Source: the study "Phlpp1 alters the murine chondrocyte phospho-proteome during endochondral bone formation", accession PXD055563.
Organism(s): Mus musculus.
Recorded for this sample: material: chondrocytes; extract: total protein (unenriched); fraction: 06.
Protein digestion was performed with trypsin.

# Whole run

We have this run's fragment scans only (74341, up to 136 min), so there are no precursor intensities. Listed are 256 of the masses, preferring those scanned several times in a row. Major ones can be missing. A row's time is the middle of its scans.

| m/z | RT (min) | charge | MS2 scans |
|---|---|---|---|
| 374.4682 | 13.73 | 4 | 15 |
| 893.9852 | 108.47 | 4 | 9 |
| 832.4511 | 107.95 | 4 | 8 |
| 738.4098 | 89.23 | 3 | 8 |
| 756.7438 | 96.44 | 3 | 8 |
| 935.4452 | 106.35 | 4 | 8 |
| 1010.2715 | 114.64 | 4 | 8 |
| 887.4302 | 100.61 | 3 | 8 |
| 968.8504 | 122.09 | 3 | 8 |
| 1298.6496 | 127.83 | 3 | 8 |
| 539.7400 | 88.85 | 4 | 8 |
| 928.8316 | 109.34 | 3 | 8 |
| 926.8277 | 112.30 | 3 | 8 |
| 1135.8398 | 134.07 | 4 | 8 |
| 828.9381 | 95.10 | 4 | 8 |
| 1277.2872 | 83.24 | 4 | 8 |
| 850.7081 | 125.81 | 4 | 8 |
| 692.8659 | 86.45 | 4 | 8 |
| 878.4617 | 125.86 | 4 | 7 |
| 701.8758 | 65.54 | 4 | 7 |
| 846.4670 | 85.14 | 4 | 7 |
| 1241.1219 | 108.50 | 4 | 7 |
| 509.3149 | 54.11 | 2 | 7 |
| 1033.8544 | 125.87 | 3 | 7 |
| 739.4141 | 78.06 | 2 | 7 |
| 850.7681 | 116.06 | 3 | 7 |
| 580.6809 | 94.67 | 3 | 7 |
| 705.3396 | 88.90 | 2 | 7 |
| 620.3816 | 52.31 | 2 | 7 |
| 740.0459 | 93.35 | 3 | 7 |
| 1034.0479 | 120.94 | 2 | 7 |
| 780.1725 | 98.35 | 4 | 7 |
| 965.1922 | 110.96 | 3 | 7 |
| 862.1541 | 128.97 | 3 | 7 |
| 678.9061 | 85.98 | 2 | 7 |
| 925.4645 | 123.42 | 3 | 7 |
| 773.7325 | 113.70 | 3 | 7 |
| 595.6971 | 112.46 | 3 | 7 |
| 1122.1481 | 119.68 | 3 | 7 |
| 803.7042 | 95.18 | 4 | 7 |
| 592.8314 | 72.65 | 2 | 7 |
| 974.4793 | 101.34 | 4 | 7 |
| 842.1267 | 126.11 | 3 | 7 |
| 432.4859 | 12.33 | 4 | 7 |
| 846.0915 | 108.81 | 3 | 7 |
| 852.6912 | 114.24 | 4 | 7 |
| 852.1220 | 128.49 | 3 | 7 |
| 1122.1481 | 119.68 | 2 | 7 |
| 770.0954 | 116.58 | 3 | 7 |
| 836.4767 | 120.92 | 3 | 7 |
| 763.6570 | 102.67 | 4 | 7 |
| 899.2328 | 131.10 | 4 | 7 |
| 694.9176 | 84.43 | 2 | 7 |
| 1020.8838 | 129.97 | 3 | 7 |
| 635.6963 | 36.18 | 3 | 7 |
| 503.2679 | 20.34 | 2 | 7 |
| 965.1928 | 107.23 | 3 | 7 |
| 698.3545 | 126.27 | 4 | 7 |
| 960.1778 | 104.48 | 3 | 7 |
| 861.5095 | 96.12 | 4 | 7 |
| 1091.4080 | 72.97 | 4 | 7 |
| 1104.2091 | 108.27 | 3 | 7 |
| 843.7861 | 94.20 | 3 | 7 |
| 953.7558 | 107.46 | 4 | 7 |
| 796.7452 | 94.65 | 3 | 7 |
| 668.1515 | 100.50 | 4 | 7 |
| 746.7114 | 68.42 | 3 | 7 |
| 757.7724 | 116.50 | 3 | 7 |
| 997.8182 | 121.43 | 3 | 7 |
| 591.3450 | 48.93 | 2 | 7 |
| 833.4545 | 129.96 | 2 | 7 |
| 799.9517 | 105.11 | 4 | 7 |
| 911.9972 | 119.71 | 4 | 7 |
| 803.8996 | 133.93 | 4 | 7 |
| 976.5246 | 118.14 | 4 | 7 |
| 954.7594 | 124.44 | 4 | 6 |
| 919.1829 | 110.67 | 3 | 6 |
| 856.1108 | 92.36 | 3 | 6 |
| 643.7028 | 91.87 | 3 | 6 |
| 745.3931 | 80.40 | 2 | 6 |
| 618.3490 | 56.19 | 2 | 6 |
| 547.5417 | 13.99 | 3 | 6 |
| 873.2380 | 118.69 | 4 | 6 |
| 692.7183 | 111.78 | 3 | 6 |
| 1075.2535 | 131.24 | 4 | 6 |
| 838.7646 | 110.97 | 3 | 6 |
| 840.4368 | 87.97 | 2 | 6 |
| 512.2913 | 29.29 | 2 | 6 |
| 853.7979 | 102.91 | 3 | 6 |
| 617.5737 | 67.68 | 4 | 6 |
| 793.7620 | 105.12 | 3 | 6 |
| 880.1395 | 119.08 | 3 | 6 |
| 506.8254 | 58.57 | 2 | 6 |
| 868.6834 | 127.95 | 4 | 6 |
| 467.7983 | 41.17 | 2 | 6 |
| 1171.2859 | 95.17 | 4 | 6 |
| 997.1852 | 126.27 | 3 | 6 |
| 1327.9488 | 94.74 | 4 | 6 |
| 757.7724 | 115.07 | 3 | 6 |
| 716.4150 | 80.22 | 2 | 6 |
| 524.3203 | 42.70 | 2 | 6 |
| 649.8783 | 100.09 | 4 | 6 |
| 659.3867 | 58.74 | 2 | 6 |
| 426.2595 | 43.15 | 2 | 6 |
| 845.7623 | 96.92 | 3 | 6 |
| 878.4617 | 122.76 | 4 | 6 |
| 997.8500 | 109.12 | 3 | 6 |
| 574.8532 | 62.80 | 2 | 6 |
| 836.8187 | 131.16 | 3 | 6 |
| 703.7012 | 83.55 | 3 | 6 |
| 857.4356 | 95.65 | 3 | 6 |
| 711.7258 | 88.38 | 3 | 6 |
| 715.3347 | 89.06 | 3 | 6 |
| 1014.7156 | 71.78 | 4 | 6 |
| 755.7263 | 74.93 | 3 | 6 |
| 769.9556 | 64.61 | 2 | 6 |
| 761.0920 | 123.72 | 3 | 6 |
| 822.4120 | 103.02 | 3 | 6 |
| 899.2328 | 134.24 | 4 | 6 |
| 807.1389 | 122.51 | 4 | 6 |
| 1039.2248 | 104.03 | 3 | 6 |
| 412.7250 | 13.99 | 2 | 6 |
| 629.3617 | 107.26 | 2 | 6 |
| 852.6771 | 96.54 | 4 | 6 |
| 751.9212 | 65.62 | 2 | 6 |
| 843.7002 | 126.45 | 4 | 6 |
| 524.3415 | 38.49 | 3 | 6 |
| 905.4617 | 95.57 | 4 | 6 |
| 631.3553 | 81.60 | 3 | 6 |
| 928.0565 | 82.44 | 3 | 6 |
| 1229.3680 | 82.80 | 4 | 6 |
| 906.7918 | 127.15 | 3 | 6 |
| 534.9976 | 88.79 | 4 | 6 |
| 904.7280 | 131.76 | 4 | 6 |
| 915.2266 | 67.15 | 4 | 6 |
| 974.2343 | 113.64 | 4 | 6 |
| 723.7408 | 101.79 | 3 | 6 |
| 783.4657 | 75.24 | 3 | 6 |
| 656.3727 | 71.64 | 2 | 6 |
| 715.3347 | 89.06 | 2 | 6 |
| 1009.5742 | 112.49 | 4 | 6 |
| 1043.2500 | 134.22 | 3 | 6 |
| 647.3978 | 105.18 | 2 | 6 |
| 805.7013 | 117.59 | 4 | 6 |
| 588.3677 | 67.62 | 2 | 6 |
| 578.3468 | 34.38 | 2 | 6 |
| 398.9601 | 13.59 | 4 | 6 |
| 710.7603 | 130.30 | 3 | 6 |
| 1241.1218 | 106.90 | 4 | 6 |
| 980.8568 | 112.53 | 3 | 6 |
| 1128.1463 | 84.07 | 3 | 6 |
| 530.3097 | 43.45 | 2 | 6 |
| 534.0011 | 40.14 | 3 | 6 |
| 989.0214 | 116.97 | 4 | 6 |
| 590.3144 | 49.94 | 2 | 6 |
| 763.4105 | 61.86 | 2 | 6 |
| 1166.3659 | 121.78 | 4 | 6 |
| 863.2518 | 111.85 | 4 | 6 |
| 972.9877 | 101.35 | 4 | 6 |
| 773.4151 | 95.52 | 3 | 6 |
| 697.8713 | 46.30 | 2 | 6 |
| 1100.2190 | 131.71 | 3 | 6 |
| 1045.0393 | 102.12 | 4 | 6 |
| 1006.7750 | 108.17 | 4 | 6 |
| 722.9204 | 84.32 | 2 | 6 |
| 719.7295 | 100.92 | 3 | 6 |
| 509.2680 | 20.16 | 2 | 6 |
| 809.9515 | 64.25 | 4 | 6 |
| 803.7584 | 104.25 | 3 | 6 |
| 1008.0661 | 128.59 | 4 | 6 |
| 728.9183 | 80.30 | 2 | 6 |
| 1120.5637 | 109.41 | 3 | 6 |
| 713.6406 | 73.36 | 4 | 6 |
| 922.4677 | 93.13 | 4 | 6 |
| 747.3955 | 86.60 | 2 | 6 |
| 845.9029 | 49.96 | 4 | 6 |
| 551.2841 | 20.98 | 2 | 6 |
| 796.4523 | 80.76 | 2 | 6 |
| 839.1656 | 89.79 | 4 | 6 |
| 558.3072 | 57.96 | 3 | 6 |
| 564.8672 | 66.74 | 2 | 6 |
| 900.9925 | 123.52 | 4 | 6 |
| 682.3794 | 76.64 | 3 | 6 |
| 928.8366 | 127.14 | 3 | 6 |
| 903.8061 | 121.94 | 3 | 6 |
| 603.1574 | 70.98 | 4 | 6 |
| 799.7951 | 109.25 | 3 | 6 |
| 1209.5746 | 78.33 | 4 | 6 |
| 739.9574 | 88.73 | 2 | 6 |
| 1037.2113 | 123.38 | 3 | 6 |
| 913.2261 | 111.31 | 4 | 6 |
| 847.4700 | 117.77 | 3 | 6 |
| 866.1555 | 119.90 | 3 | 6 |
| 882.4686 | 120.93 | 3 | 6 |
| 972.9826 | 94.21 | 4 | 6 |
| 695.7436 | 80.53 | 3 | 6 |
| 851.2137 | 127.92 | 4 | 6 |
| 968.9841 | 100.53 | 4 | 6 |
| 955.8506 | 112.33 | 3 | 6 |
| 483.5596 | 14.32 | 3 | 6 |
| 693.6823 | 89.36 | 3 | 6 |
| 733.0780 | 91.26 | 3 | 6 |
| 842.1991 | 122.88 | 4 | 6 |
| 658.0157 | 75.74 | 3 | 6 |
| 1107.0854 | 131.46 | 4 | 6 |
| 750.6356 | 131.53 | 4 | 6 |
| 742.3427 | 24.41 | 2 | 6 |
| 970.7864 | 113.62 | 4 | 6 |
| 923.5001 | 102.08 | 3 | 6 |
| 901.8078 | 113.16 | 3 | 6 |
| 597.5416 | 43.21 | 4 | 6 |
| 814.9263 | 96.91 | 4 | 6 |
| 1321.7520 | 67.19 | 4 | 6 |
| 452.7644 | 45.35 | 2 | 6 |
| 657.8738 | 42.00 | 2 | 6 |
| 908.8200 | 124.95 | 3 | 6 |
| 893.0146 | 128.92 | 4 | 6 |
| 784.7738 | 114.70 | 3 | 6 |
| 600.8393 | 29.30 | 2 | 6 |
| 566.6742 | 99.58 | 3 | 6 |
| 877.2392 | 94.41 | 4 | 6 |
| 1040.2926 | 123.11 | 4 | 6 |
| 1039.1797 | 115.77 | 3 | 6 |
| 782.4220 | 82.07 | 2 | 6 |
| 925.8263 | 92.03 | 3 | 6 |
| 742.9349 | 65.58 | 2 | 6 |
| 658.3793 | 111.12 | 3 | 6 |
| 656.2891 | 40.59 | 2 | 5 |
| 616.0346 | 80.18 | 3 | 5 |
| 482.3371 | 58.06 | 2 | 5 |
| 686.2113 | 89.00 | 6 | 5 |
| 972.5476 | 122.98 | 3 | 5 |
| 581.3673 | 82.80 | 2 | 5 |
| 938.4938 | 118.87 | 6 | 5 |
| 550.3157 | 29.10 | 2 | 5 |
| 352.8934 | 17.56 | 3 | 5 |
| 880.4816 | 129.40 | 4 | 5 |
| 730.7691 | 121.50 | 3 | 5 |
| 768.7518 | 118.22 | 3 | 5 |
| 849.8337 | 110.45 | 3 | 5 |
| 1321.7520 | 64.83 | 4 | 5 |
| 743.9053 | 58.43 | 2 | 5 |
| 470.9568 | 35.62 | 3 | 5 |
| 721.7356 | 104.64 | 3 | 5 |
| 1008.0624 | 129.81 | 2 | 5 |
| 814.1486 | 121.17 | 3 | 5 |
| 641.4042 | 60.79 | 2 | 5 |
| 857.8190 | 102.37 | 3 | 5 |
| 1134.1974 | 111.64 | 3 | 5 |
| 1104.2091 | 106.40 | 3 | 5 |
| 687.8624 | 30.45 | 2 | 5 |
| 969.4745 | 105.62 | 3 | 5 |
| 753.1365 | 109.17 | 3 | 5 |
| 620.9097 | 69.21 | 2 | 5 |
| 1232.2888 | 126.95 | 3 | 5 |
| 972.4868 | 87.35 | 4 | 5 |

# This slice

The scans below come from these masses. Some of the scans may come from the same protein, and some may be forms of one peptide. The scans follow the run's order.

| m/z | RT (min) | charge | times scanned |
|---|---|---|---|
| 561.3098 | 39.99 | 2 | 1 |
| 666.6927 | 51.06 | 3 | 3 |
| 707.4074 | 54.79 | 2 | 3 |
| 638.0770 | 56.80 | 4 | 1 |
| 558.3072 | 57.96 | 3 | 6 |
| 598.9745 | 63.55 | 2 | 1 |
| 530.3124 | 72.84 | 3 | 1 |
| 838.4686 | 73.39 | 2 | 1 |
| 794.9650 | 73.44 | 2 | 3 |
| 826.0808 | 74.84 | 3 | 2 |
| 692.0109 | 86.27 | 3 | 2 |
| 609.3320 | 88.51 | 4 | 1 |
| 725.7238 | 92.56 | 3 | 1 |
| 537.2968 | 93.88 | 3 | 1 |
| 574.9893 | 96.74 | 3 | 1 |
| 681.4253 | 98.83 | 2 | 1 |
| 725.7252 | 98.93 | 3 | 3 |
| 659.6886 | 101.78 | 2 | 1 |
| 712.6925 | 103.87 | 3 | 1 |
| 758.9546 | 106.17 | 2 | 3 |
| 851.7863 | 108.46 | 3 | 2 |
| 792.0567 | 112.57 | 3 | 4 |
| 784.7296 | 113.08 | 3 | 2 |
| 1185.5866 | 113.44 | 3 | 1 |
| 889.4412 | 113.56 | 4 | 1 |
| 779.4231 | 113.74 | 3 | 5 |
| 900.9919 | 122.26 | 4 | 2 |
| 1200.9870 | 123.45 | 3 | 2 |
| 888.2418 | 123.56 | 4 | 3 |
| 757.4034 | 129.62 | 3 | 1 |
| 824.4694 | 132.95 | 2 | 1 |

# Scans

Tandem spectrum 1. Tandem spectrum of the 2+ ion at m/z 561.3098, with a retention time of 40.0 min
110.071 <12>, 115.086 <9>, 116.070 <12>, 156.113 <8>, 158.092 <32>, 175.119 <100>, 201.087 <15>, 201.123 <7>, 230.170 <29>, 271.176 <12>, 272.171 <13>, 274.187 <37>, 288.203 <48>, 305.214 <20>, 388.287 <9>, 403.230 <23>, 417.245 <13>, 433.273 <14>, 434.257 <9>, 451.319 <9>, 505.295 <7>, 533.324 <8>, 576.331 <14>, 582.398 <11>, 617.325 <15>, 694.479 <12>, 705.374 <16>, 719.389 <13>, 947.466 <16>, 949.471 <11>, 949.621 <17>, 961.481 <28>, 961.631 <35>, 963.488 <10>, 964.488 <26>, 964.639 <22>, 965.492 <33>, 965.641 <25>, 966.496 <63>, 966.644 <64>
Shortlist:
1. [TMTpro]-AEAEELR, 65%
Ions assigned: 158.092 y1-NH3, 175.119 y1, 271.176 y2-NH3, 288.203 y2, 305.214 cleaved tag, 417.245 y3, 505.295 b2, 576.331 b3, 617.325 y5, 705.374 b4

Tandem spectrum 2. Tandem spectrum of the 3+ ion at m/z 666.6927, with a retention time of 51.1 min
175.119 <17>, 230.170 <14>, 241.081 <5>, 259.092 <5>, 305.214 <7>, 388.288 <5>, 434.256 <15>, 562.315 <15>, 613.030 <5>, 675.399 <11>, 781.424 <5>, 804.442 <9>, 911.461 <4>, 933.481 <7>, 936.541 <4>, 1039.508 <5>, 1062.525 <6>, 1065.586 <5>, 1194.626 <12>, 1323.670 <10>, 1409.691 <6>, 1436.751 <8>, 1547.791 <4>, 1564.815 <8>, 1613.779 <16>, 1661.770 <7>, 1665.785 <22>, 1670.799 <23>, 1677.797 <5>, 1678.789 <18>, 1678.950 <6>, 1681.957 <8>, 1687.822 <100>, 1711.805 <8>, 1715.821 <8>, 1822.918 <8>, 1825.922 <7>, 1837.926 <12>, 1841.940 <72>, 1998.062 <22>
Shortlist:
1. [TMTpro]-EQLEEEEEAK[TMTpro]R, 99%
Ions assigned: 175.119 y1, 305.214 cleaved tag, 434.256 b1, 562.315 b2, 675.399 b3, 804.442 b4, 933.481 b5, 936.541 y5, 1062.525 b6, 1065.586 y6, 1194.626 y7, 1323.670 y8, 1436.751 y9, 1547.791 y10-NH3, 1564.815 y10, 1998.062 parent

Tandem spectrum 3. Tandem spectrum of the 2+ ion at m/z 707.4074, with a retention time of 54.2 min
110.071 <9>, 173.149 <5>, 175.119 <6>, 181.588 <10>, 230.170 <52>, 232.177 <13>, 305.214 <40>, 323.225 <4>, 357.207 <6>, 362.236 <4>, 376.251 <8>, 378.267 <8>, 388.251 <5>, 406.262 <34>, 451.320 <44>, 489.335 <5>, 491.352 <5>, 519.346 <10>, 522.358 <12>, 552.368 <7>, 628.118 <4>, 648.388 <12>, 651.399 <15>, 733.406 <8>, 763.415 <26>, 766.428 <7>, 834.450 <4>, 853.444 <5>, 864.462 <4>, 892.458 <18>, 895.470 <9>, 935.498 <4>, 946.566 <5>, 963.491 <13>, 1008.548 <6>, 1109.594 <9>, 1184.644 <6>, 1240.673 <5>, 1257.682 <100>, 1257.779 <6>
Shortlist:
1. [TMTpro]-TLEDEAK[TMTpro], 99%
Ions assigned: 305.214 cleaved tag, 378.267 a1, 406.262 b1, 451.320 y1, 491.352 a2, 519.346 b2, 522.358 y2, 648.388 b3, 651.399 y3, 763.415 b4, 766.428 y4, 864.462 a5, 892.458 b5, 895.470 y5, 935.498 a6, 963.491 b6, 1008.548 y6

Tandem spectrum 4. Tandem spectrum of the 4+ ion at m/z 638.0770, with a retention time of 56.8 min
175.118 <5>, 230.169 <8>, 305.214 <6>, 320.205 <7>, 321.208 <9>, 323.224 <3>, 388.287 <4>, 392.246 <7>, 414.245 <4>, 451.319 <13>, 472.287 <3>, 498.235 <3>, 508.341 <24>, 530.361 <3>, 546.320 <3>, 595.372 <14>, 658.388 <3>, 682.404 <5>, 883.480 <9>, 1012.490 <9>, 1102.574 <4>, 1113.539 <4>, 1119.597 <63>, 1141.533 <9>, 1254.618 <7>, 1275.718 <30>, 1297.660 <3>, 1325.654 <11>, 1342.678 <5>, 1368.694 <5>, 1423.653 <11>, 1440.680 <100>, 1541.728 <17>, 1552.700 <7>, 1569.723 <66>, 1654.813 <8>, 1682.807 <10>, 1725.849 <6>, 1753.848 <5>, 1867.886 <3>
Shortlist:
1. RQAQQERDELADEIANSSGK[TMTpro], 99%
Ions assigned: 305.214 cleaved tag, 451.319 y1, 498.235 b8-NH3^2+, 508.341 y2, 595.372 y3, 682.404 y4, 1012.490 b8, 1113.539 a9, 1141.533 b9, 1254.618 b10, 1297.660 a11, 1325.654 b11, 1423.653 b12-NH3, 1440.680 b12, 1541.728 a13, 1552.700 b13-NH3, 1569.723 b13, 1654.813 a14, 1682.807 b14, 1725.849 a15, 1753.848 b15, 1867.886 b16

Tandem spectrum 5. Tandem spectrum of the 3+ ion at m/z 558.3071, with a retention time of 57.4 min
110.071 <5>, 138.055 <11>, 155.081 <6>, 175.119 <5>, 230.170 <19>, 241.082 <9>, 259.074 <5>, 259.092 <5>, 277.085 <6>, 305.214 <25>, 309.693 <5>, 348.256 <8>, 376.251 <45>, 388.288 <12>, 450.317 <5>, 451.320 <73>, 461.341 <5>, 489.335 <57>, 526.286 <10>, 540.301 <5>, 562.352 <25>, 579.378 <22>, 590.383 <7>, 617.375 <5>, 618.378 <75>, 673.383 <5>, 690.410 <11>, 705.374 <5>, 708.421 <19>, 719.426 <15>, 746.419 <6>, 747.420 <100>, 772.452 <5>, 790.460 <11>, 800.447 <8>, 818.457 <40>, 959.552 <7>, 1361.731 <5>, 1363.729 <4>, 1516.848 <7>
Shortlist:
1. [TMTpro]-ALEEAM[Oxidation]EQK[TMTpro], 99%
Ions assigned: 241.082 int EE-H2O, 259.074 int M[Oxidation]E-H2O, 259.092 int EE, 277.085 int M[Oxidation]E, 305.214 cleaved tag, 348.256 a1, 376.251 b1, 451.320 y1, 461.341 a2, 489.335 b2, 562.352 y2-NH3, 579.378 y2, 590.383 a3, 618.378 b3, 690.410 y3-H2O, 708.421 y3, 719.426 a4, 747.420 b4, 790.460 a5, 800.447 b5-H2O, 818.457 b5

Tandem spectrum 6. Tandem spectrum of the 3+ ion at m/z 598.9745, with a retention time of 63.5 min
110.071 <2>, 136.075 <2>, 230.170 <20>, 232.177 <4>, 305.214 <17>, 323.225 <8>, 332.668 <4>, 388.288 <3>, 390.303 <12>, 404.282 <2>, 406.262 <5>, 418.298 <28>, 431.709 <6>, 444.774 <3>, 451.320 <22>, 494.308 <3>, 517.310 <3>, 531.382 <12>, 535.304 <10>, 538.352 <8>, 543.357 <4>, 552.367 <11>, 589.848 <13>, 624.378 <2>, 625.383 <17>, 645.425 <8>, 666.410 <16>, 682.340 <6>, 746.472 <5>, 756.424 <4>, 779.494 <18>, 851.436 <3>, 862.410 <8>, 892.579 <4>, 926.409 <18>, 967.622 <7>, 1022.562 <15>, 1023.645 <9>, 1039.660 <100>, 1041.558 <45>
Shortlist:
1. [TMTpro]-TEM[Oxidation]EDLMSSK[TMTpro], 99%
Ions assigned: 305.214 cleaved tag, 406.262 b1, 451.320 y1, 535.304 b2, 538.352 y2, 625.383 y3, 682.340 b3, 756.424 y4, 862.410 b5-CH4SO, 926.409 b5

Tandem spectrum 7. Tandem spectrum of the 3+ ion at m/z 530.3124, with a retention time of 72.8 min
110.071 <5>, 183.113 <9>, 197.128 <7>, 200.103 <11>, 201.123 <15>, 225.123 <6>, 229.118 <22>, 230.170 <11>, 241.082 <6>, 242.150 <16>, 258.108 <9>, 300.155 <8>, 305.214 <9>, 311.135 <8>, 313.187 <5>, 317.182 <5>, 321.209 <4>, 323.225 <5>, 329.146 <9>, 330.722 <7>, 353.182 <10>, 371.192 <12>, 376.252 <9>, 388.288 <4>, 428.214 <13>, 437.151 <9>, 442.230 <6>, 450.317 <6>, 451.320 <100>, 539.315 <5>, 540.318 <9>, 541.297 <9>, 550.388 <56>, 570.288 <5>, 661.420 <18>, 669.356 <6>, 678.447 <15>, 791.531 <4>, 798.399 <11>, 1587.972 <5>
Shortlist:
1. VEAQLQELQVK[TMTpro], 99%
Ions assigned: 200.103 int AQ, 201.123 a2, 229.118 b2, 242.150 int QL, 258.108 int QE, 300.155 b3, 305.214 cleaved tag, 311.135 int EAQ-H2O, 313.187 int AQL, 329.146 int EAQ, 353.182 int LQE-H2O, 371.192 int LQE, 428.214 b4, 442.230 int EAQL, 451.320 y1, 541.297 b5, 550.388 y2, 661.420 y3-NH3, 669.356 b6, 678.447 y3, 791.531 y4, 798.399 b7

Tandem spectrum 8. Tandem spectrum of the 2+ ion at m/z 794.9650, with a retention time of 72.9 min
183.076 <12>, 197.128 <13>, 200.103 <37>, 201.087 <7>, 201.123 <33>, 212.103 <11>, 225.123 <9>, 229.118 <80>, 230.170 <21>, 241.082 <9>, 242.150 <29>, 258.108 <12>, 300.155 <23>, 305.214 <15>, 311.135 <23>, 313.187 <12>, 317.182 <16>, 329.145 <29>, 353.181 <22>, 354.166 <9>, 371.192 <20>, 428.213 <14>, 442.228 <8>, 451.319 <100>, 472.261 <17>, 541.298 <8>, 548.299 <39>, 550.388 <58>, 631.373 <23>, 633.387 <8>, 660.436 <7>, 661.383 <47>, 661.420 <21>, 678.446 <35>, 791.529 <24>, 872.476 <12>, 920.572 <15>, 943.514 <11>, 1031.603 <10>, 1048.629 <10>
The same neutral mass as scan 7, at another charge and at about the same time. Shared peaks include scan 7's b2, b3, b4, b5, y1, y2, y3 and y4.
Shortlist:
1. VEAQLQELQVK[TMTpro], 99%
Ions assigned: 183.076 int EA-H2O, 200.103 int AQ, 201.087 int EA, 201.123 a2, 229.118 b2, 242.150 int QL, 258.108 int QE, 300.155 b3, 305.214 cleaved tag, 311.135 int EAQ-H2O, 313.187 int AQL, 329.145 int EAQ, 353.181 int LQE-H2O, 371.192 int LQE, 428.213 b4, 442.228 int EAQL, 451.319 y1, 541.298 b5, 550.388 y2, 660.436 y3-H2O, 661.420 y3-NH3, 678.446 y3, 791.529 y4, 920.572 y5, 1031.603 y6-NH3, 1048.629 y6

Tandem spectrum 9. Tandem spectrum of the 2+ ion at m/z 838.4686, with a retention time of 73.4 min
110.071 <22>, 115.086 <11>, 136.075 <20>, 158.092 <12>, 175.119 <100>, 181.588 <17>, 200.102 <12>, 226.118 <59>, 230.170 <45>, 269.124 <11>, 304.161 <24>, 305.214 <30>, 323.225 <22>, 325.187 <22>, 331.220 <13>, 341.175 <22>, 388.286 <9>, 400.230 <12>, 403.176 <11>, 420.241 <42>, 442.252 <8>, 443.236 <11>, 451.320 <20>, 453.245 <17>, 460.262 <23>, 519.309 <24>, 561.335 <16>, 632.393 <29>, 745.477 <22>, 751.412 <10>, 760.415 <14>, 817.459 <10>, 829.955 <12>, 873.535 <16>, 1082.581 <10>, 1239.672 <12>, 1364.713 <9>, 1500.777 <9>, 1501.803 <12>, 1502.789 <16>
Shortlist:
1. [TMTpro]-DVLLQVEDERR, 99%
Ions assigned: 158.092 y1-NH3, 175.119 y1, 305.214 cleaved tag, 331.220 y2, 420.241 b1, 442.252 y3-H2O, 443.236 y3-NH3, 460.262 y3, 519.309 b2, 632.393 b3, 745.477 b4, 751.412 b10^2+, 829.955 parent-NH3^2+, 873.535 b5, 1239.672 y10-NH3

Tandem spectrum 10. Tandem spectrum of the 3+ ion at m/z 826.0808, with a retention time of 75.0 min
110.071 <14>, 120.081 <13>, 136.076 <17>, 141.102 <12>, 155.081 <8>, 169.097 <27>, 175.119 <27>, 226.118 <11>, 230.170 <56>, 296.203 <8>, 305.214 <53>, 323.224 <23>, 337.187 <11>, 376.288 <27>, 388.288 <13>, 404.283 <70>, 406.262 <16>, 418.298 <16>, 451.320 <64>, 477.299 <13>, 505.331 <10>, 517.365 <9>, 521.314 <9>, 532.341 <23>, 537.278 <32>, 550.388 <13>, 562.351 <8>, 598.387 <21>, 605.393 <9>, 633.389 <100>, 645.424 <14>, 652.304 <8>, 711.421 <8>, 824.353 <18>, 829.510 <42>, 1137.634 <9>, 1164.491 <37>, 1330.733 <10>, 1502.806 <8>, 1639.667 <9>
Shortlist:
1. [TMTpro]-VTGAPVPAVSEPQDGDDFQSR, 99%
Ions assigned: 120.081 imm. F, 141.102 int AP-CO, 169.097 int AP, 175.119 y1, 226.118 int PQ, 305.214 cleaved tag, 376.288 a1, 404.283 b1, 505.331 b2, 537.278 y4, 562.351 b3, 605.393 a4, 633.389 b4, 652.304 y5, 824.353 y7, 829.510 b6, 1164.491 y10

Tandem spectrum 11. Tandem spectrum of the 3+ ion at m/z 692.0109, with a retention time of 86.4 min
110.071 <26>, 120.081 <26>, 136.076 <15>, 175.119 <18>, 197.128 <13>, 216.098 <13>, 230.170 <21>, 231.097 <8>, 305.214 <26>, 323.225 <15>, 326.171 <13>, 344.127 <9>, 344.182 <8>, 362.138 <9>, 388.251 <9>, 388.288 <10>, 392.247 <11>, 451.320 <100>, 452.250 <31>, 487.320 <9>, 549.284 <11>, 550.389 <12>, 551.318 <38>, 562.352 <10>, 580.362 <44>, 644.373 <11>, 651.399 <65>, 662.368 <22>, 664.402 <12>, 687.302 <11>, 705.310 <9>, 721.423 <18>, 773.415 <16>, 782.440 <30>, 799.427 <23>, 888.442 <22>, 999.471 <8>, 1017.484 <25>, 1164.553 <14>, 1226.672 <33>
Shortlist:
1. LTEMETMQSQLMAEK[TMTpro], 90%
Ions assigned: 197.128 b2-H2O, 305.214 cleaved tag, 326.171 b3-H2O, 344.127 int TEM-H2O, 344.182 b3, 362.138 int TEM, 451.320 y1, 562.352 y2-H2O, 580.362 y2, 651.399 y3, 687.302 b6-H2O, 705.310 b6, 782.440 y4

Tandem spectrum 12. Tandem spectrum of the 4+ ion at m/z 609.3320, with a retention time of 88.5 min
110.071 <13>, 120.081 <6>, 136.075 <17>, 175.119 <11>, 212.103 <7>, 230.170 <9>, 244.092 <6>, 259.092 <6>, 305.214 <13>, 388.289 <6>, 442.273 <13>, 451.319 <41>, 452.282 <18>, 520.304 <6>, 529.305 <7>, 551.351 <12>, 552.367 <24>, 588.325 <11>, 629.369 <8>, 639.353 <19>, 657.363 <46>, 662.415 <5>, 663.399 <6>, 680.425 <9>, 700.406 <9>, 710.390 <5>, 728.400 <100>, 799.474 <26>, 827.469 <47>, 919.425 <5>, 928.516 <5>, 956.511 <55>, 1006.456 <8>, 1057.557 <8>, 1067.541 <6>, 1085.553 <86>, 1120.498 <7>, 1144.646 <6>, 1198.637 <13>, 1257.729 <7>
Shortlist:
1. [TMTpro]-HSQAVEELADQLEQTK[TMTpro], 99%
Ions assigned: 110.071 imm. H, 244.092 int DQ, 259.092 int EE, 305.214 cleaved tag, 442.273 b1, 451.319 y1, 529.305 b2, 552.367 y2, 629.369 a3, 639.353 b3-H2O, 657.363 b3, 662.415 y3-H2O, 663.399 y3-NH3, 680.425 y3, 700.406 a4, 710.390 b4-H2O, 728.400 b4, 799.474 a5, 827.469 b5, 928.516 a6, 956.511 b6, 1057.557 a7, 1067.541 b7-H2O, 1085.553 b7, 1198.637 b8

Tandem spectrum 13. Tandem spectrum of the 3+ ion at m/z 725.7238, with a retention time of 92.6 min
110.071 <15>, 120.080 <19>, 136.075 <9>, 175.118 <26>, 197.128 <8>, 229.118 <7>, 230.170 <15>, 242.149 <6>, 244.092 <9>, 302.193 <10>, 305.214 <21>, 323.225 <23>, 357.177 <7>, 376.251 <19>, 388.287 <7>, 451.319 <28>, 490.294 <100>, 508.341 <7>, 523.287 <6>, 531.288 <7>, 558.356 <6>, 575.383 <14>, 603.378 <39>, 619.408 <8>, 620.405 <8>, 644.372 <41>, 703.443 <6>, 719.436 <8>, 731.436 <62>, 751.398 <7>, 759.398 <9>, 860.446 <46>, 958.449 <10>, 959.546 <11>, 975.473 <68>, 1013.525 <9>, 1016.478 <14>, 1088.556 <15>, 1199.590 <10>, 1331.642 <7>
Shortlist:
1. [TMTpro]-ANLQIDQIN[Deamidated]TDLNLER, 99%
Ions assigned: 175.118 y1, 229.118 int ID, 242.149 int LQ, 244.092 int DQ, 305.214 cleaved tag, 357.177 int QID, 376.251 b1, 490.294 b2, 531.288 y4, 575.383 a3, 603.378 b3, 644.372 y5, 703.443 a4, 731.436 b4, 759.398 y6, 860.446 y7, 958.449 y8-NH3, 959.546 b6, 975.473 y8, 1088.556 y9, 1199.590 y10-NH3, 1331.642 y11

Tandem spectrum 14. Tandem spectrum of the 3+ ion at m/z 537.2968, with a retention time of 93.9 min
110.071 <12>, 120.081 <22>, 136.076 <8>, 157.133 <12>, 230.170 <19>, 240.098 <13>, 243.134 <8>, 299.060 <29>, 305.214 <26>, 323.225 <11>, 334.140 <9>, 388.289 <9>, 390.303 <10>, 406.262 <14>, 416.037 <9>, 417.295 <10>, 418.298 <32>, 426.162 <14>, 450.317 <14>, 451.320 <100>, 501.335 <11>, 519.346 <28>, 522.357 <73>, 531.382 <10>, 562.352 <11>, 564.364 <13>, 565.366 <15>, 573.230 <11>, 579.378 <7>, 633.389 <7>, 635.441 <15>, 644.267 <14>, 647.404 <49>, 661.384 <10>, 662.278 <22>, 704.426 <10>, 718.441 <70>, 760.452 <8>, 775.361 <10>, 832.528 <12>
Shortlist:
1. EQADFAIEALAK[TMTpro], 80%
2. EQADFALEALAK[TMTpro], 5%
I/L variants: identical fragment masses.
Ions assigned (top candidate): 120.081 imm. F, 240.098 b2-H2O, 305.214 cleaved tag, 334.140 int ADF, 426.162 b4-H2O, 451.320 y1, 522.357 y2, 573.230 b5-H2O, 635.441 y3, 644.267 b6-H2O, 662.278 b6, 775.361 b7

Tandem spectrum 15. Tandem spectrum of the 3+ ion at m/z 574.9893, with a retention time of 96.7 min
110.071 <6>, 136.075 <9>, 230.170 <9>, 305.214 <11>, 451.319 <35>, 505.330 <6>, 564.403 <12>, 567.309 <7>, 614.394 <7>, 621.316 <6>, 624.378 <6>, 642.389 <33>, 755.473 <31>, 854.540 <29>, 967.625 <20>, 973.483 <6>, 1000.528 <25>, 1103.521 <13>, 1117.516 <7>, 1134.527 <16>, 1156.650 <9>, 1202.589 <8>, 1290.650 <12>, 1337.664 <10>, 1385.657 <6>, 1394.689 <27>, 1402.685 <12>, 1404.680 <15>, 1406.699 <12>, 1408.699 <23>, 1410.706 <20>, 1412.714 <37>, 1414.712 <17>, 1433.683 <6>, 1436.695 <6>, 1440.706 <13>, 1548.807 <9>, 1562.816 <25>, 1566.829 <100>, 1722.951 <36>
Shortlist: no confident match

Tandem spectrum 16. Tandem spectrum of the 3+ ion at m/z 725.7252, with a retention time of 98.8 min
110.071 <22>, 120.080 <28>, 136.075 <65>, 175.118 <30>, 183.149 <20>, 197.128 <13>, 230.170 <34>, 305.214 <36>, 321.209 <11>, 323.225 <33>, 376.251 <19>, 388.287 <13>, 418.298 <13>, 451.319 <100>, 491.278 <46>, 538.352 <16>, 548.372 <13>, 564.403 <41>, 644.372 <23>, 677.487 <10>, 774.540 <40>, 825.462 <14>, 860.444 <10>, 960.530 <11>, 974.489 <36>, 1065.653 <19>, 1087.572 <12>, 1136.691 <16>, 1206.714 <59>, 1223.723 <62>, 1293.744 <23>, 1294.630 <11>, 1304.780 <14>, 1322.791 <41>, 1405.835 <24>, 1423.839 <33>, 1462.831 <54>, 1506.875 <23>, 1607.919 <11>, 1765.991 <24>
Same precursor as scan 13, but 6 min later. A modification may sit on another residue here, which would move the fragments between the two sites. Shared peaks include scan 13's b1, y1, y5 and y7.
Shortlist:
1. [TMTpro]-AN[Deamidated]LQIDQINTDLNLER, 99%
Ions assigned: 175.118 y1, 305.214 cleaved tag, 376.251 b1, 491.278 b2, 644.372 y5, 860.444 y7, 960.530 b6, 974.489 y8, 1087.572 y9

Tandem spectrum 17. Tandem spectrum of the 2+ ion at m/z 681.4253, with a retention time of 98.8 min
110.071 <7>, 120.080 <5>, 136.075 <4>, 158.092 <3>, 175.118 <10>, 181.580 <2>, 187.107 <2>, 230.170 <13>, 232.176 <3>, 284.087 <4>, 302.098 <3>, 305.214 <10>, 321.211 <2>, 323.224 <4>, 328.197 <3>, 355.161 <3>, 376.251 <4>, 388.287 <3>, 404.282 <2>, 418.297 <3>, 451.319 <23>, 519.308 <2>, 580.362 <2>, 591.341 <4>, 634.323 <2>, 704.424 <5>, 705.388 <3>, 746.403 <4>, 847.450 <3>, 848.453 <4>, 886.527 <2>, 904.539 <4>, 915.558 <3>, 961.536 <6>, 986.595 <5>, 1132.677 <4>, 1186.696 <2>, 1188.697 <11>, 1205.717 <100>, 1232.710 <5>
Shortlist:
1. [TMTpro]-AASGLLSIGLR, 90%
Ions assigned: 158.092 y1-NH3, 175.118 y1, 305.214 cleaved tag, 328.197 y3-NH3, 376.251 b1, 591.341 b4, 704.424 b5, 886.527 b7-H2O, 904.539 b7, 915.558 y9, 986.595 y10

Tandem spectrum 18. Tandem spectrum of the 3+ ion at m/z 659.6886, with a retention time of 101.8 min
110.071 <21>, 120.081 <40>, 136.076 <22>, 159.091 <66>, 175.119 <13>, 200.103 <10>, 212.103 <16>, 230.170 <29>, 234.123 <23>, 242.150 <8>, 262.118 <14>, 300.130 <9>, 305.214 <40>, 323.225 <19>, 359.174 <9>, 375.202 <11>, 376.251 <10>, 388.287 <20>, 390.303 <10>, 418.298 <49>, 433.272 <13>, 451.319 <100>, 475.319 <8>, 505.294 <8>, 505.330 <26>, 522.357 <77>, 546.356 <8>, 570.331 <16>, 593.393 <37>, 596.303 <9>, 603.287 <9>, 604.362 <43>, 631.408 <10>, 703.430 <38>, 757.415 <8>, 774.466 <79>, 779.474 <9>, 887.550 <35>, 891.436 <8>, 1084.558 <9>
Shortlist:
1. NFINNPLAQADWAAK[TMTpro], 99%
Ions assigned: 120.081 imm. F, 159.091 imm. W, 200.103 int AQ, 212.103 int NP, 234.123 a2, 262.118 b2, 305.214 cleaved tag, 375.202 b3, 451.319 y1, 505.330 y2-NH3, 522.357 y2, 593.393 y3, 596.303 int PLAQAD, 603.287 b5, 779.474 y4

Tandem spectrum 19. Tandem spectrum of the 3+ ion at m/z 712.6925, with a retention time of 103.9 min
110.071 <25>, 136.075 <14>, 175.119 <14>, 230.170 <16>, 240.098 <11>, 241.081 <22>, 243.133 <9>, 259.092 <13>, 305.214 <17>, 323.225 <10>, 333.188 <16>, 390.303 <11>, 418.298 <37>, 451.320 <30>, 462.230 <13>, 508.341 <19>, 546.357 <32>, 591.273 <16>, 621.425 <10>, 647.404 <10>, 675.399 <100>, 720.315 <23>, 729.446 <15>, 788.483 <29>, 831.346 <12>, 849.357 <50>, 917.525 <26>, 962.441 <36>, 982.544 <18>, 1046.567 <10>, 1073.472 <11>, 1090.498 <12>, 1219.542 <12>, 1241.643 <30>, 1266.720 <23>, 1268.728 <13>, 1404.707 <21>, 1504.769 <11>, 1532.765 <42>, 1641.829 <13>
Shortlist:
1. [TMTpro]-IQELEEQLEEEESAR, 99%
Ions assigned: 175.119 y1, 241.081 int EE-H2O, 243.133 int EL, 259.092 int EE, 305.214 cleaved tag, 333.188 y3, 390.303 a1, 418.298 b1, 462.230 y4, 546.357 b2, 591.273 y5, 647.404 a3, 675.399 b3, 720.315 y6, 788.483 b4, 831.346 y7-H2O, 849.357 y7, 917.525 b5, 962.441 y8, 1046.567 b6, 1073.472 y9-NH3, 1090.498 y9, 1219.542 y10

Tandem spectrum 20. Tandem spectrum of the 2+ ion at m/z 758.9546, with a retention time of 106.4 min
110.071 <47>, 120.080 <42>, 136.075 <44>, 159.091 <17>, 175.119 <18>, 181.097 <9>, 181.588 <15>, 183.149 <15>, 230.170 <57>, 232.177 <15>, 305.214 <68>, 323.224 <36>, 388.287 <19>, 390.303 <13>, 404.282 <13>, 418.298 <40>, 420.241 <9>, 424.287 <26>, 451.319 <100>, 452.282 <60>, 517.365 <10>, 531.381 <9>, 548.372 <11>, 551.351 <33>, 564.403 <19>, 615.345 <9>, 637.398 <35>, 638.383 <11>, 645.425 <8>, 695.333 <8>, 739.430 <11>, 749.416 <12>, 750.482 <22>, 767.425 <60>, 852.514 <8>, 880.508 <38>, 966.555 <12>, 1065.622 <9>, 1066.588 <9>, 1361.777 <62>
Shortlist:
1. [TMTpro]-FVSELWK[TMTpro], 99%
Ions assigned: 120.080 imm. F, 159.091 imm. W, 305.214 cleaved tag, 424.287 a1, 451.319 y1, 452.282 b1, 551.351 b2, 637.398 y2, 638.383 b3, 739.430 a4, 749.416 b4-H2O, 750.482 y3, 767.425 b4, 852.514 a5, 880.508 b5, 966.555 y5, 1065.622 y6, 1066.588 b6

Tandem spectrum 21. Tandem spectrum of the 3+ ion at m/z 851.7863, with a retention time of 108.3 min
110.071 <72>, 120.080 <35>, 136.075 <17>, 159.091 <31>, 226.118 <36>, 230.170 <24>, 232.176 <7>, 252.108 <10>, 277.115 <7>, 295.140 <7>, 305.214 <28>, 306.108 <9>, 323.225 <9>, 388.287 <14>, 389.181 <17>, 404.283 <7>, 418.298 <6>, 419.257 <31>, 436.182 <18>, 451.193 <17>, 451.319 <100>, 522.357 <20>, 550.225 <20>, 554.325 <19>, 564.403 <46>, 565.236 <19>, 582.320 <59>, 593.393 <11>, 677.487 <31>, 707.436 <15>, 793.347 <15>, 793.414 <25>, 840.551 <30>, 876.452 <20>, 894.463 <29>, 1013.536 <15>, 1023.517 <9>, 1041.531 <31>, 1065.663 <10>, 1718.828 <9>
Shortlist:
1. [TMTpro]-NYPNTFWM[Oxidation]NPQYLIK[TMTpro], 99%
Ions assigned: 120.080 imm. F, 136.075 imm. Y, 159.091 imm. W, 226.118 int PQ, 305.214 cleaved tag, 389.181 int PQY, 419.257 b1, 451.319 y1, 554.325 a2, 564.403 y2, 582.320 b2, 677.487 y3, 793.414 b4, 840.551 y4, 876.452 b5-H2O, 894.463 b5, 1013.536 a6, 1023.517 b6-H2O, 1041.531 b6, 1065.663 y6

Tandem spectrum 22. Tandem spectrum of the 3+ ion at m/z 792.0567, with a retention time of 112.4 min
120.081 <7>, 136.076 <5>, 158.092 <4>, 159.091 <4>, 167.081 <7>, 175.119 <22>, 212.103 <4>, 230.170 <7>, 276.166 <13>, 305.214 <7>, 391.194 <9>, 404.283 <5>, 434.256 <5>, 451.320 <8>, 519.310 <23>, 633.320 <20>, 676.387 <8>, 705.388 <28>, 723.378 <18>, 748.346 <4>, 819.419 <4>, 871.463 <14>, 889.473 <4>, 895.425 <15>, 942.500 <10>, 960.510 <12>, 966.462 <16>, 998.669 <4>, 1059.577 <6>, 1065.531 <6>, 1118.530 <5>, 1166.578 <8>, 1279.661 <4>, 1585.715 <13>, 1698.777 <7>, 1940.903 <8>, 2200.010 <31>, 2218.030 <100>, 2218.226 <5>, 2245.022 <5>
Shortlist:
1. [TMTpro]-ELETQISELQEDLESER, carrying a sodium ion in place of a proton (+21.982 Da) at an undetermined site, 40%
Ions assigned: 158.092 y1-NH3, 175.119 y1, 305.214 cleaved tag, 391.194 y3, 434.256 b1, 633.320 y5, 676.387 b3, 748.346 y6, 1118.530 y9, 1698.777 y14, 1940.903 y16

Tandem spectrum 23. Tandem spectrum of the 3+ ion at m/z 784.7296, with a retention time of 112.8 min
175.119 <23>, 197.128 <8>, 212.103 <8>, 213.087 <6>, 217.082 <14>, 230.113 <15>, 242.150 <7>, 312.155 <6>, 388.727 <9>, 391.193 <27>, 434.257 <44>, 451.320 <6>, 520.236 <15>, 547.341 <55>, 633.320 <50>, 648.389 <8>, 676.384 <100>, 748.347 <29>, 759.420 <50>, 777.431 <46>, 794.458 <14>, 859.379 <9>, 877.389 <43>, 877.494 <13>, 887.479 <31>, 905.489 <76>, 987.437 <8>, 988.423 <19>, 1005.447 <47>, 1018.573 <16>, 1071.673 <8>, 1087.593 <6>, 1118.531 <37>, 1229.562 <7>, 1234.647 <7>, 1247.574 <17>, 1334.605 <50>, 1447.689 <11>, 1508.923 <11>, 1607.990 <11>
Shortlist:
1. [TMTpro]-ELETQISELQEDLESER, 99%
Ions assigned: 175.119 y1, 212.103 int TQ-H2O, 217.082 int SE, 230.113 int TQ, 242.150 int QI, 391.193 y3, 434.257 b1, 520.236 y4, 547.341 b2, 633.320 y5, 648.389 a3, 676.384 b3, 748.347 y6, 759.420 b4-H2O, 777.431 b4, 859.379 y7-H2O, 877.389 y7, 877.494 a5, 887.479 b5-H2O, 905.489 b5, 987.437 y8-H2O, 988.423 y8-NH3, 1005.447 y8, 1018.573 b6, 1087.593 b7-H2O, 1118.531 y9, 1229.562 y10-H2O, 1234.647 b8, 1247.574 y10, 1334.605 y11, 1447.689 y12

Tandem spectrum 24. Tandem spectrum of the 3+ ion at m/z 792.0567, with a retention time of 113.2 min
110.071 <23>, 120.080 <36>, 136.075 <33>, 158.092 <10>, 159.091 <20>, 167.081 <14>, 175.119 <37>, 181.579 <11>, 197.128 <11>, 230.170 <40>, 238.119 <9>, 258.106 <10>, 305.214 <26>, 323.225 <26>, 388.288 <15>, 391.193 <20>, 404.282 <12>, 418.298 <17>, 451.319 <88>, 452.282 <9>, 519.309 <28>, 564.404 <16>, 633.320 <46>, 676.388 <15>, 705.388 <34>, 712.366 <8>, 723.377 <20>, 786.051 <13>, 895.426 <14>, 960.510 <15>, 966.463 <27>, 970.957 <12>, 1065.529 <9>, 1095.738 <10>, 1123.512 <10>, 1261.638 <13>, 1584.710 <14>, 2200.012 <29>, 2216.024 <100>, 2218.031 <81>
Shortlist:
1. [TMTpro]-ELETQISELQEDLESER and a sodium ion in place of a proton (+21.982 Da), position not fixed by the fragments, 40%
Ions assigned: 158.092 y1-NH3, 175.119 y1, 305.214 cleaved tag, 391.193 y3, 633.320 y5, 676.388 b3, 786.051 parent-H2O^3+, 970.957 y16^2+

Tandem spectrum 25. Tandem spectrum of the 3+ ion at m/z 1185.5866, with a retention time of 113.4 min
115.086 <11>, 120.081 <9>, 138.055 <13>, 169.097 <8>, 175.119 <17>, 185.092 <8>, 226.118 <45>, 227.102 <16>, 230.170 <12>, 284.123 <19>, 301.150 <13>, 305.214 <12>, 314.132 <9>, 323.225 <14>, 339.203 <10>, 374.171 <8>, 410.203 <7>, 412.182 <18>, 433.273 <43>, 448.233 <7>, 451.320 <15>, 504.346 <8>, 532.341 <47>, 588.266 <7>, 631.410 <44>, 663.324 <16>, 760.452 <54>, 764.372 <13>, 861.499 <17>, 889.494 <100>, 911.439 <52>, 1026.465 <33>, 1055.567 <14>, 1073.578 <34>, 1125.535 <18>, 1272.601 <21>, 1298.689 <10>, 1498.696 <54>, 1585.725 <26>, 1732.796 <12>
Shortlist:
1. [TMTpro]-QVVEEPSPQLPADQFSPEFVDFTSQC[Carbamidomethyl]LR, 99%
Ions assigned: 120.081 imm. F, 169.097 int PA, 175.119 y1, 185.092 int PS, 226.118 int PQ, 227.102 int EP, 284.123 int PAD, 305.214 cleaved tag, 314.132 int EPS, 339.203 int PQL, 374.171 int PEF, 410.203 int PSPQ, 412.182 int PADQ, 433.273 b1, 448.233 y3, 504.346 a2, 532.341 b2, 588.266 int PEFVD, 631.410 b3, 663.324 y5, 760.452 b4, 764.372 y6, 861.499 a5, 889.494 b5, 911.439 y7, 1026.465 y8, 1055.567 b7-H2O, 1073.578 b7, 1125.535 y9, 1272.601 y10, 1298.689 b9, 1498.696 y12, 1585.725 y13, 1732.796 y14

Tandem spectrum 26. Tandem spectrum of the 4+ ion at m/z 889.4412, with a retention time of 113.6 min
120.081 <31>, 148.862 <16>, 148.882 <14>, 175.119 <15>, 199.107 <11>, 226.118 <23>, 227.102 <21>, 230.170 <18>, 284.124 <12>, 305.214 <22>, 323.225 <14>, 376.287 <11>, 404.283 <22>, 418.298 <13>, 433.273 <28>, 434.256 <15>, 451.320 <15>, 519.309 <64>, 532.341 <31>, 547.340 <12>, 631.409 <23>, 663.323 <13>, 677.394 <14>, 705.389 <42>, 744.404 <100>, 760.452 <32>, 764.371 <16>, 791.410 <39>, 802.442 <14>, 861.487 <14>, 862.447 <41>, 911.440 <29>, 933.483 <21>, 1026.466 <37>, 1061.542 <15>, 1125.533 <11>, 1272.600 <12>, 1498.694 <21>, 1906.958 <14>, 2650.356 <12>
Same neutral mass as scan 25, in a different charge state and at about the same time. The peaks in common include that scan's y1, y5, y6, y7, y8, y9, y10 and y12.
Shortlist:
1. [TMTpro]-QVVEEPSPQLPADQFSPEFVDFTSQC[Carbamidomethyl]LR, 90%
Ions assigned: 120.081 imm. F, 175.119 y1, 284.124 int PAD, 305.214 cleaved tag, 433.273 b1, 532.341 b2, 631.409 b3, 663.323 y5, 760.452 b4, 764.371 y6, 911.440 y7, 1026.466 y8, 1125.533 y9, 1272.600 y10, 1498.694 y12

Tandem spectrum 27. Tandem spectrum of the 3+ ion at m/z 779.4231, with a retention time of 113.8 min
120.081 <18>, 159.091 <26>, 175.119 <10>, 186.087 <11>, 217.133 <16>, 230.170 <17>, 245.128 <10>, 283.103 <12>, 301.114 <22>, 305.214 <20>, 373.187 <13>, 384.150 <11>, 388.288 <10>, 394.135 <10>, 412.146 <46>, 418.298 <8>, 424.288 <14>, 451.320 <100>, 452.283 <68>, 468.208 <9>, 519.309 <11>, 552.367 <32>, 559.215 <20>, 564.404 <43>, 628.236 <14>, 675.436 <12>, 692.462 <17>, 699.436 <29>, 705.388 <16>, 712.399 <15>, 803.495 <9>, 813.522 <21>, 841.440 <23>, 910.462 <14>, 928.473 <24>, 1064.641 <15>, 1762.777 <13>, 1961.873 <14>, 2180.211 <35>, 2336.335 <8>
Shortlist:
1. [TMTpro]-FPYESWGTPFQQLK[TMTpro], 99%
Ions assigned: 120.081 imm. F, 159.091 imm. W, 217.133 int PF-CO, 245.128 int PF, 305.214 cleaved tag, 373.187 int PFQ, 424.288 a1, 451.320 y1, 452.283 b1, 564.404 y2, 675.436 y3-NH3, 692.462 y3, 712.399 b3, 803.495 y4-NH3, 841.440 b4, 910.462 b5-H2O, 928.473 b5, 1064.641 y6

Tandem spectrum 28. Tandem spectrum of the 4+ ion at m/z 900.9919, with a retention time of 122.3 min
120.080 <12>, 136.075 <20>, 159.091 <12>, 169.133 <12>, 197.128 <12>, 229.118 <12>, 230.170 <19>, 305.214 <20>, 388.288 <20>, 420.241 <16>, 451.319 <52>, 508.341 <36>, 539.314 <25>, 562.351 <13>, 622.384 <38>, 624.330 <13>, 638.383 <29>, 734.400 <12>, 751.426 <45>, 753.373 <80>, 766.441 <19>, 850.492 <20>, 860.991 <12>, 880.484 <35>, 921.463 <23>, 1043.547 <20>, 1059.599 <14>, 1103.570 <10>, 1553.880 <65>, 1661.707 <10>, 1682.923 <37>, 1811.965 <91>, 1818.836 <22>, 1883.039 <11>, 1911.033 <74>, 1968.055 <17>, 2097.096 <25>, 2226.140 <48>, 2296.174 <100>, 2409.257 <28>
Shortlist:
1. [TMTpro]-N[Deamidated]GFEPASLK[TMTpro]EEVGEEAIVELVENGK[TMTpro], 99%
Ions assigned: 120.080 imm. F, 229.118 int EV, 305.214 cleaved tag, 420.241 b1, 451.319 y1, 508.341 y2, 562.351 int K[TMTpro]E, 622.384 y3, 624.330 b3, 734.400 y4-NH3, 751.426 y4, 753.373 b4, 850.492 y5, 921.463 b6, 1103.570 b8-H2O, 1553.880 b9, 1682.923 b10, 1811.965 b11, 1883.039 a12, 1911.033 b12, 1968.055 b13, 2097.096 b14, 2226.140 b15

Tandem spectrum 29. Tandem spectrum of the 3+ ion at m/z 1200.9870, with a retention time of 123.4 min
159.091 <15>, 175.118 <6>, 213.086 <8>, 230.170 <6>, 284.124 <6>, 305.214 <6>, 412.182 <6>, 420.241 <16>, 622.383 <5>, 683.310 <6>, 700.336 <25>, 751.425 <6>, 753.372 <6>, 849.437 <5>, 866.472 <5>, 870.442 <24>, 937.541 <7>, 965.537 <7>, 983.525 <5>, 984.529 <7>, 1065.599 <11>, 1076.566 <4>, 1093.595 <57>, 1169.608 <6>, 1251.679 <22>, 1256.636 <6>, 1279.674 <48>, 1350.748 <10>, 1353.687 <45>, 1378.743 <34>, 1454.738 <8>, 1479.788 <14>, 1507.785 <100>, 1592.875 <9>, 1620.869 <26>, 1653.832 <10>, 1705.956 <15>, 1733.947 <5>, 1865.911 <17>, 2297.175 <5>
Same neutral mass as scan 28, in a different charge state. The peaks in common include scan 28's b1, b4, y3 and y4.
Shortlist:
1. [TMTpro]-N[Deamidated]GFEPASLK[TMTpro]EEVGEEAIVELVENGK[TMTpro], 90%
Ions assigned: 305.214 cleaved tag, 420.241 b1, 622.383 y3, 751.425 y4, 753.372 b4, 984.529 b13^2+, 2297.175 b16

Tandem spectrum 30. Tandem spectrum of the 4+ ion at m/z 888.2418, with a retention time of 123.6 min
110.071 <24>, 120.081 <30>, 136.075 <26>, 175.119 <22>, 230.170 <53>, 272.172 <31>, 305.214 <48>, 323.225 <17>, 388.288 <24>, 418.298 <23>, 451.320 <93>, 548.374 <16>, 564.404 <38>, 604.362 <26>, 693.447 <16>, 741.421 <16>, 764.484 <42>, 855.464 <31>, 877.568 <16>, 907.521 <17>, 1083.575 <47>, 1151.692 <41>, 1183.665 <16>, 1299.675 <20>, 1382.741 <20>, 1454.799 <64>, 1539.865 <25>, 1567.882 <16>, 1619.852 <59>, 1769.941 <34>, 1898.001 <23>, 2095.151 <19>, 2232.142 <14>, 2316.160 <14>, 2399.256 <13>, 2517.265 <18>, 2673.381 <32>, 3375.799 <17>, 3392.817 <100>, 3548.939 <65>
Shortlist: not identified

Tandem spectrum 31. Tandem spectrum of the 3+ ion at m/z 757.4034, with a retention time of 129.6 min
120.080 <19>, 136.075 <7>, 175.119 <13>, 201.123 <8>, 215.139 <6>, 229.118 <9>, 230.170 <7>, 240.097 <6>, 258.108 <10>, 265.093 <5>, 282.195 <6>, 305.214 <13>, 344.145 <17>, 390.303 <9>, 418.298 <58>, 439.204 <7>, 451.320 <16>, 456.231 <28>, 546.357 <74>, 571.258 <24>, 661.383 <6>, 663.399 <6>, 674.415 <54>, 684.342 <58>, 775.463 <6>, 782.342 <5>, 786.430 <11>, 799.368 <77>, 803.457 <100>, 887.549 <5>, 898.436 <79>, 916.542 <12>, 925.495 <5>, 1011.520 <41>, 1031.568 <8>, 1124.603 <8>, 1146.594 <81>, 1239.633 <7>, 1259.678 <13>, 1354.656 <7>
Shortlist:
1. [TMTpro]-LQQELDDLLVDLDH[Oxidation]QR, 75%
Ions assigned: 175.119 y1, 201.123 int LD-CO, 229.118 int LD, 240.097 int QE-H2O, 258.108 int QE, 305.214 cleaved tag, 344.145 int LDD, 390.303 a1, 418.298 b1, 439.204 y3-NH3, 456.231 y3, 546.357 b2, 571.258 y4, 674.415 b3, 684.342 y5, 775.463 a4, 782.342 y6-NH3, 786.430 b4-NH3, 799.368 y6, 803.457 b4, 898.436 y7, 916.542 b5, 1011.520 y8, 1031.568 b6, 1124.603 y9, 1146.594 b7, 1239.633 y10, 1259.678 b8, 1354.656 y11

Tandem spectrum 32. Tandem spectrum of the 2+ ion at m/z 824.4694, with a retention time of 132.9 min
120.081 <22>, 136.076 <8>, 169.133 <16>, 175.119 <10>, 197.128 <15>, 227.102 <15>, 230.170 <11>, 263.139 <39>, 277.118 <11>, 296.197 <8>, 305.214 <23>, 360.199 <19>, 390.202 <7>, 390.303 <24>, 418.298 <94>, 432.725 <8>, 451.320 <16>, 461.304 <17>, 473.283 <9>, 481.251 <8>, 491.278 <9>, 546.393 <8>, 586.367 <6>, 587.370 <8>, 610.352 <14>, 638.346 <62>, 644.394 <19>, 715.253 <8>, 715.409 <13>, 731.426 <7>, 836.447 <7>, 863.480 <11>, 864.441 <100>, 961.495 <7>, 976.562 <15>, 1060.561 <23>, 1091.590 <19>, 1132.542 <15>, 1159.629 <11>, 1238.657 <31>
Shortlist:
1. [TMTpro]-EGFPEPVVILPF, 99%
Ions assigned: 120.081 imm. F, 263.139 y2, 296.197 int PVV, 305.214 cleaved tag, 491.278 b2, 610.352 a3, 638.346 b3, 836.447 a5, 864.441 b5, 961.495 b6, 1060.561 b7, 1159.629 b8

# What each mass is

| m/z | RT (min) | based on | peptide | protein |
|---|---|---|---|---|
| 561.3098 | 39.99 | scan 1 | [TMTpro]-AEAEELR (uncertain) | Myh9 (or a close relative), if the peptide is right |
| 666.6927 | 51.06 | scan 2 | [TMTpro]-EQLEEEEEAK[TMTpro]R | Myh9 |
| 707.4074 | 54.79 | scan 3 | [TMTpro]-TLEDEAK[TMTpro] | Myh9 |
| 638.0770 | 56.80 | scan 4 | RQAQQERDELADEIANSSGK[TMTpro] | Myh9 |
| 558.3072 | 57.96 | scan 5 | [TMTpro]-ALEEAM[Oxidation]EQK[TMTpro] | Myh9 |
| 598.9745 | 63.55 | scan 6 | [TMTpro]-TEM[Oxidation]EDLMSSK[TMTpro] | Myh9 |
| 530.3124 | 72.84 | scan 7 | VEAQLQELQVK[TMTpro] | Myh9 |
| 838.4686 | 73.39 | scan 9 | [TMTpro]-DVLLQVEDERR | Myh9 |
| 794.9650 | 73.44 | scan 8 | VEAQLQELQVK[TMTpro] | Myh9 |
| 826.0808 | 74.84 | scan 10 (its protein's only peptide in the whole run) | [TMTpro]-VTGAPVPAVSEPQDGDDFQSR | Mrps2 (rests on one peptide) |
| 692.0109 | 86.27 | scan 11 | LTEMETMQSQLMAEK[TMTpro] | Myh9 |
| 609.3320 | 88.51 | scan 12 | [TMTpro]-HSQAVEELADQLEQTK[TMTpro] | Myh9 |
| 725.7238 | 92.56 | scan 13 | [TMTpro]-ANLQIDQIN[Deamidated]TDLNLER | Myh9 |
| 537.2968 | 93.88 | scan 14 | EQADFAIEALAK[TMTpro] (I or L uncertain) | Myh9 (or a close relative) |
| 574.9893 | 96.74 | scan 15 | unlabelled | - |
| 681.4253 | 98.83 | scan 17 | [TMTpro]-AASGLLSIGLR | Acsf2 |
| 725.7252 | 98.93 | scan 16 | [TMTpro]-AN[Deamidated]LQIDQINTDLNLER | Myh9 |
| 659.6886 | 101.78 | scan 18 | NFINNPLAQADWAAK[TMTpro] | Myh9 |
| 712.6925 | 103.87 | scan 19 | [TMTpro]-IQELEEQLEEEESAR | Myh9 |
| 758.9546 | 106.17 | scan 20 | [TMTpro]-FVSELWK[TMTpro] | Myh9 |
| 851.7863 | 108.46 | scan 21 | [TMTpro]-NYPNTFWM[Oxidation]NPQYLIK[TMTpro] | Capn2 |
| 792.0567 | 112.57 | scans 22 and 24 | [TMTpro]-ELETQISELQEDLESER, carrying a sodium ion in place of a proton (+21.982 Da) at an undetermined site (only a guess) | Myh9, if the peptide is right |
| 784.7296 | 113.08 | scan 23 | [TMTpro]-ELETQISELQEDLESER | Myh9 |
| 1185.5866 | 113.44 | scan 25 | [TMTpro]-QVVEEPSPQLPADQFSPEFVDFTSQC[Carbamidomethyl]LR | Map2k3 |
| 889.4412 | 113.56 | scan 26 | [TMTpro]-QVVEEPSPQLPADQFSPEFVDFTSQC[Carbamidomethyl]LR | Map2k3 |
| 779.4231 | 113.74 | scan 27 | [TMTpro]-FPYESWGTPFQQLK[TMTpro] | Map2k3 |
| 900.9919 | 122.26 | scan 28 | [TMTpro]-N[Deamidated]GFEPASLK[TMTpro]EEVGEEAIVELVENGK[TMTpro] | Myh9 |
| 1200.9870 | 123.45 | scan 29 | [TMTpro]-N[Deamidated]GFEPASLK[TMTpro]EEVGEEAIVELVENGK[TMTpro] | Myh9 |
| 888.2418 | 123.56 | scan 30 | unlabelled | - |
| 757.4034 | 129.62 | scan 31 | [TMTpro]-LQQELDDLLVDLDH[Oxidation]QR (uncertain) | Myh9, if the peptide is right |
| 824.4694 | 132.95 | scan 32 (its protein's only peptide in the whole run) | [TMTpro]-EGFPEPVVILPF | Axl (rests on one peptide) |

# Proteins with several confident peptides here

- Scans 2, 3, 4, 5, 6, 7, 8, 9, 11, 12, 13, 14, 16, 18, 19, 20, 23, 28 and 29: 16 peptides of Myosin-9 (Myh9, Q8VDD5). These scans cover residues 15-29, 39-63, 408-419, 607-613, 868-882, 945-959, 1108-1124, 1175-1181, 1194-1209, 1250-1260, 1343-1353, 1484-1492, 1504-1513, 1697-1716, 1755-1770 and 1846-1856 of its 1960 residues. 1 of the peptides could also come from a close relative. Scans 1, 22, 24 and 31 may belong here too.
- Scans 25, 26 and 27: 2 peptides of Dual specificity mitogen-activated protein kinase kinase 3 (Map2k3, O09110). These scans cover residues 266-307 of its 347 residues.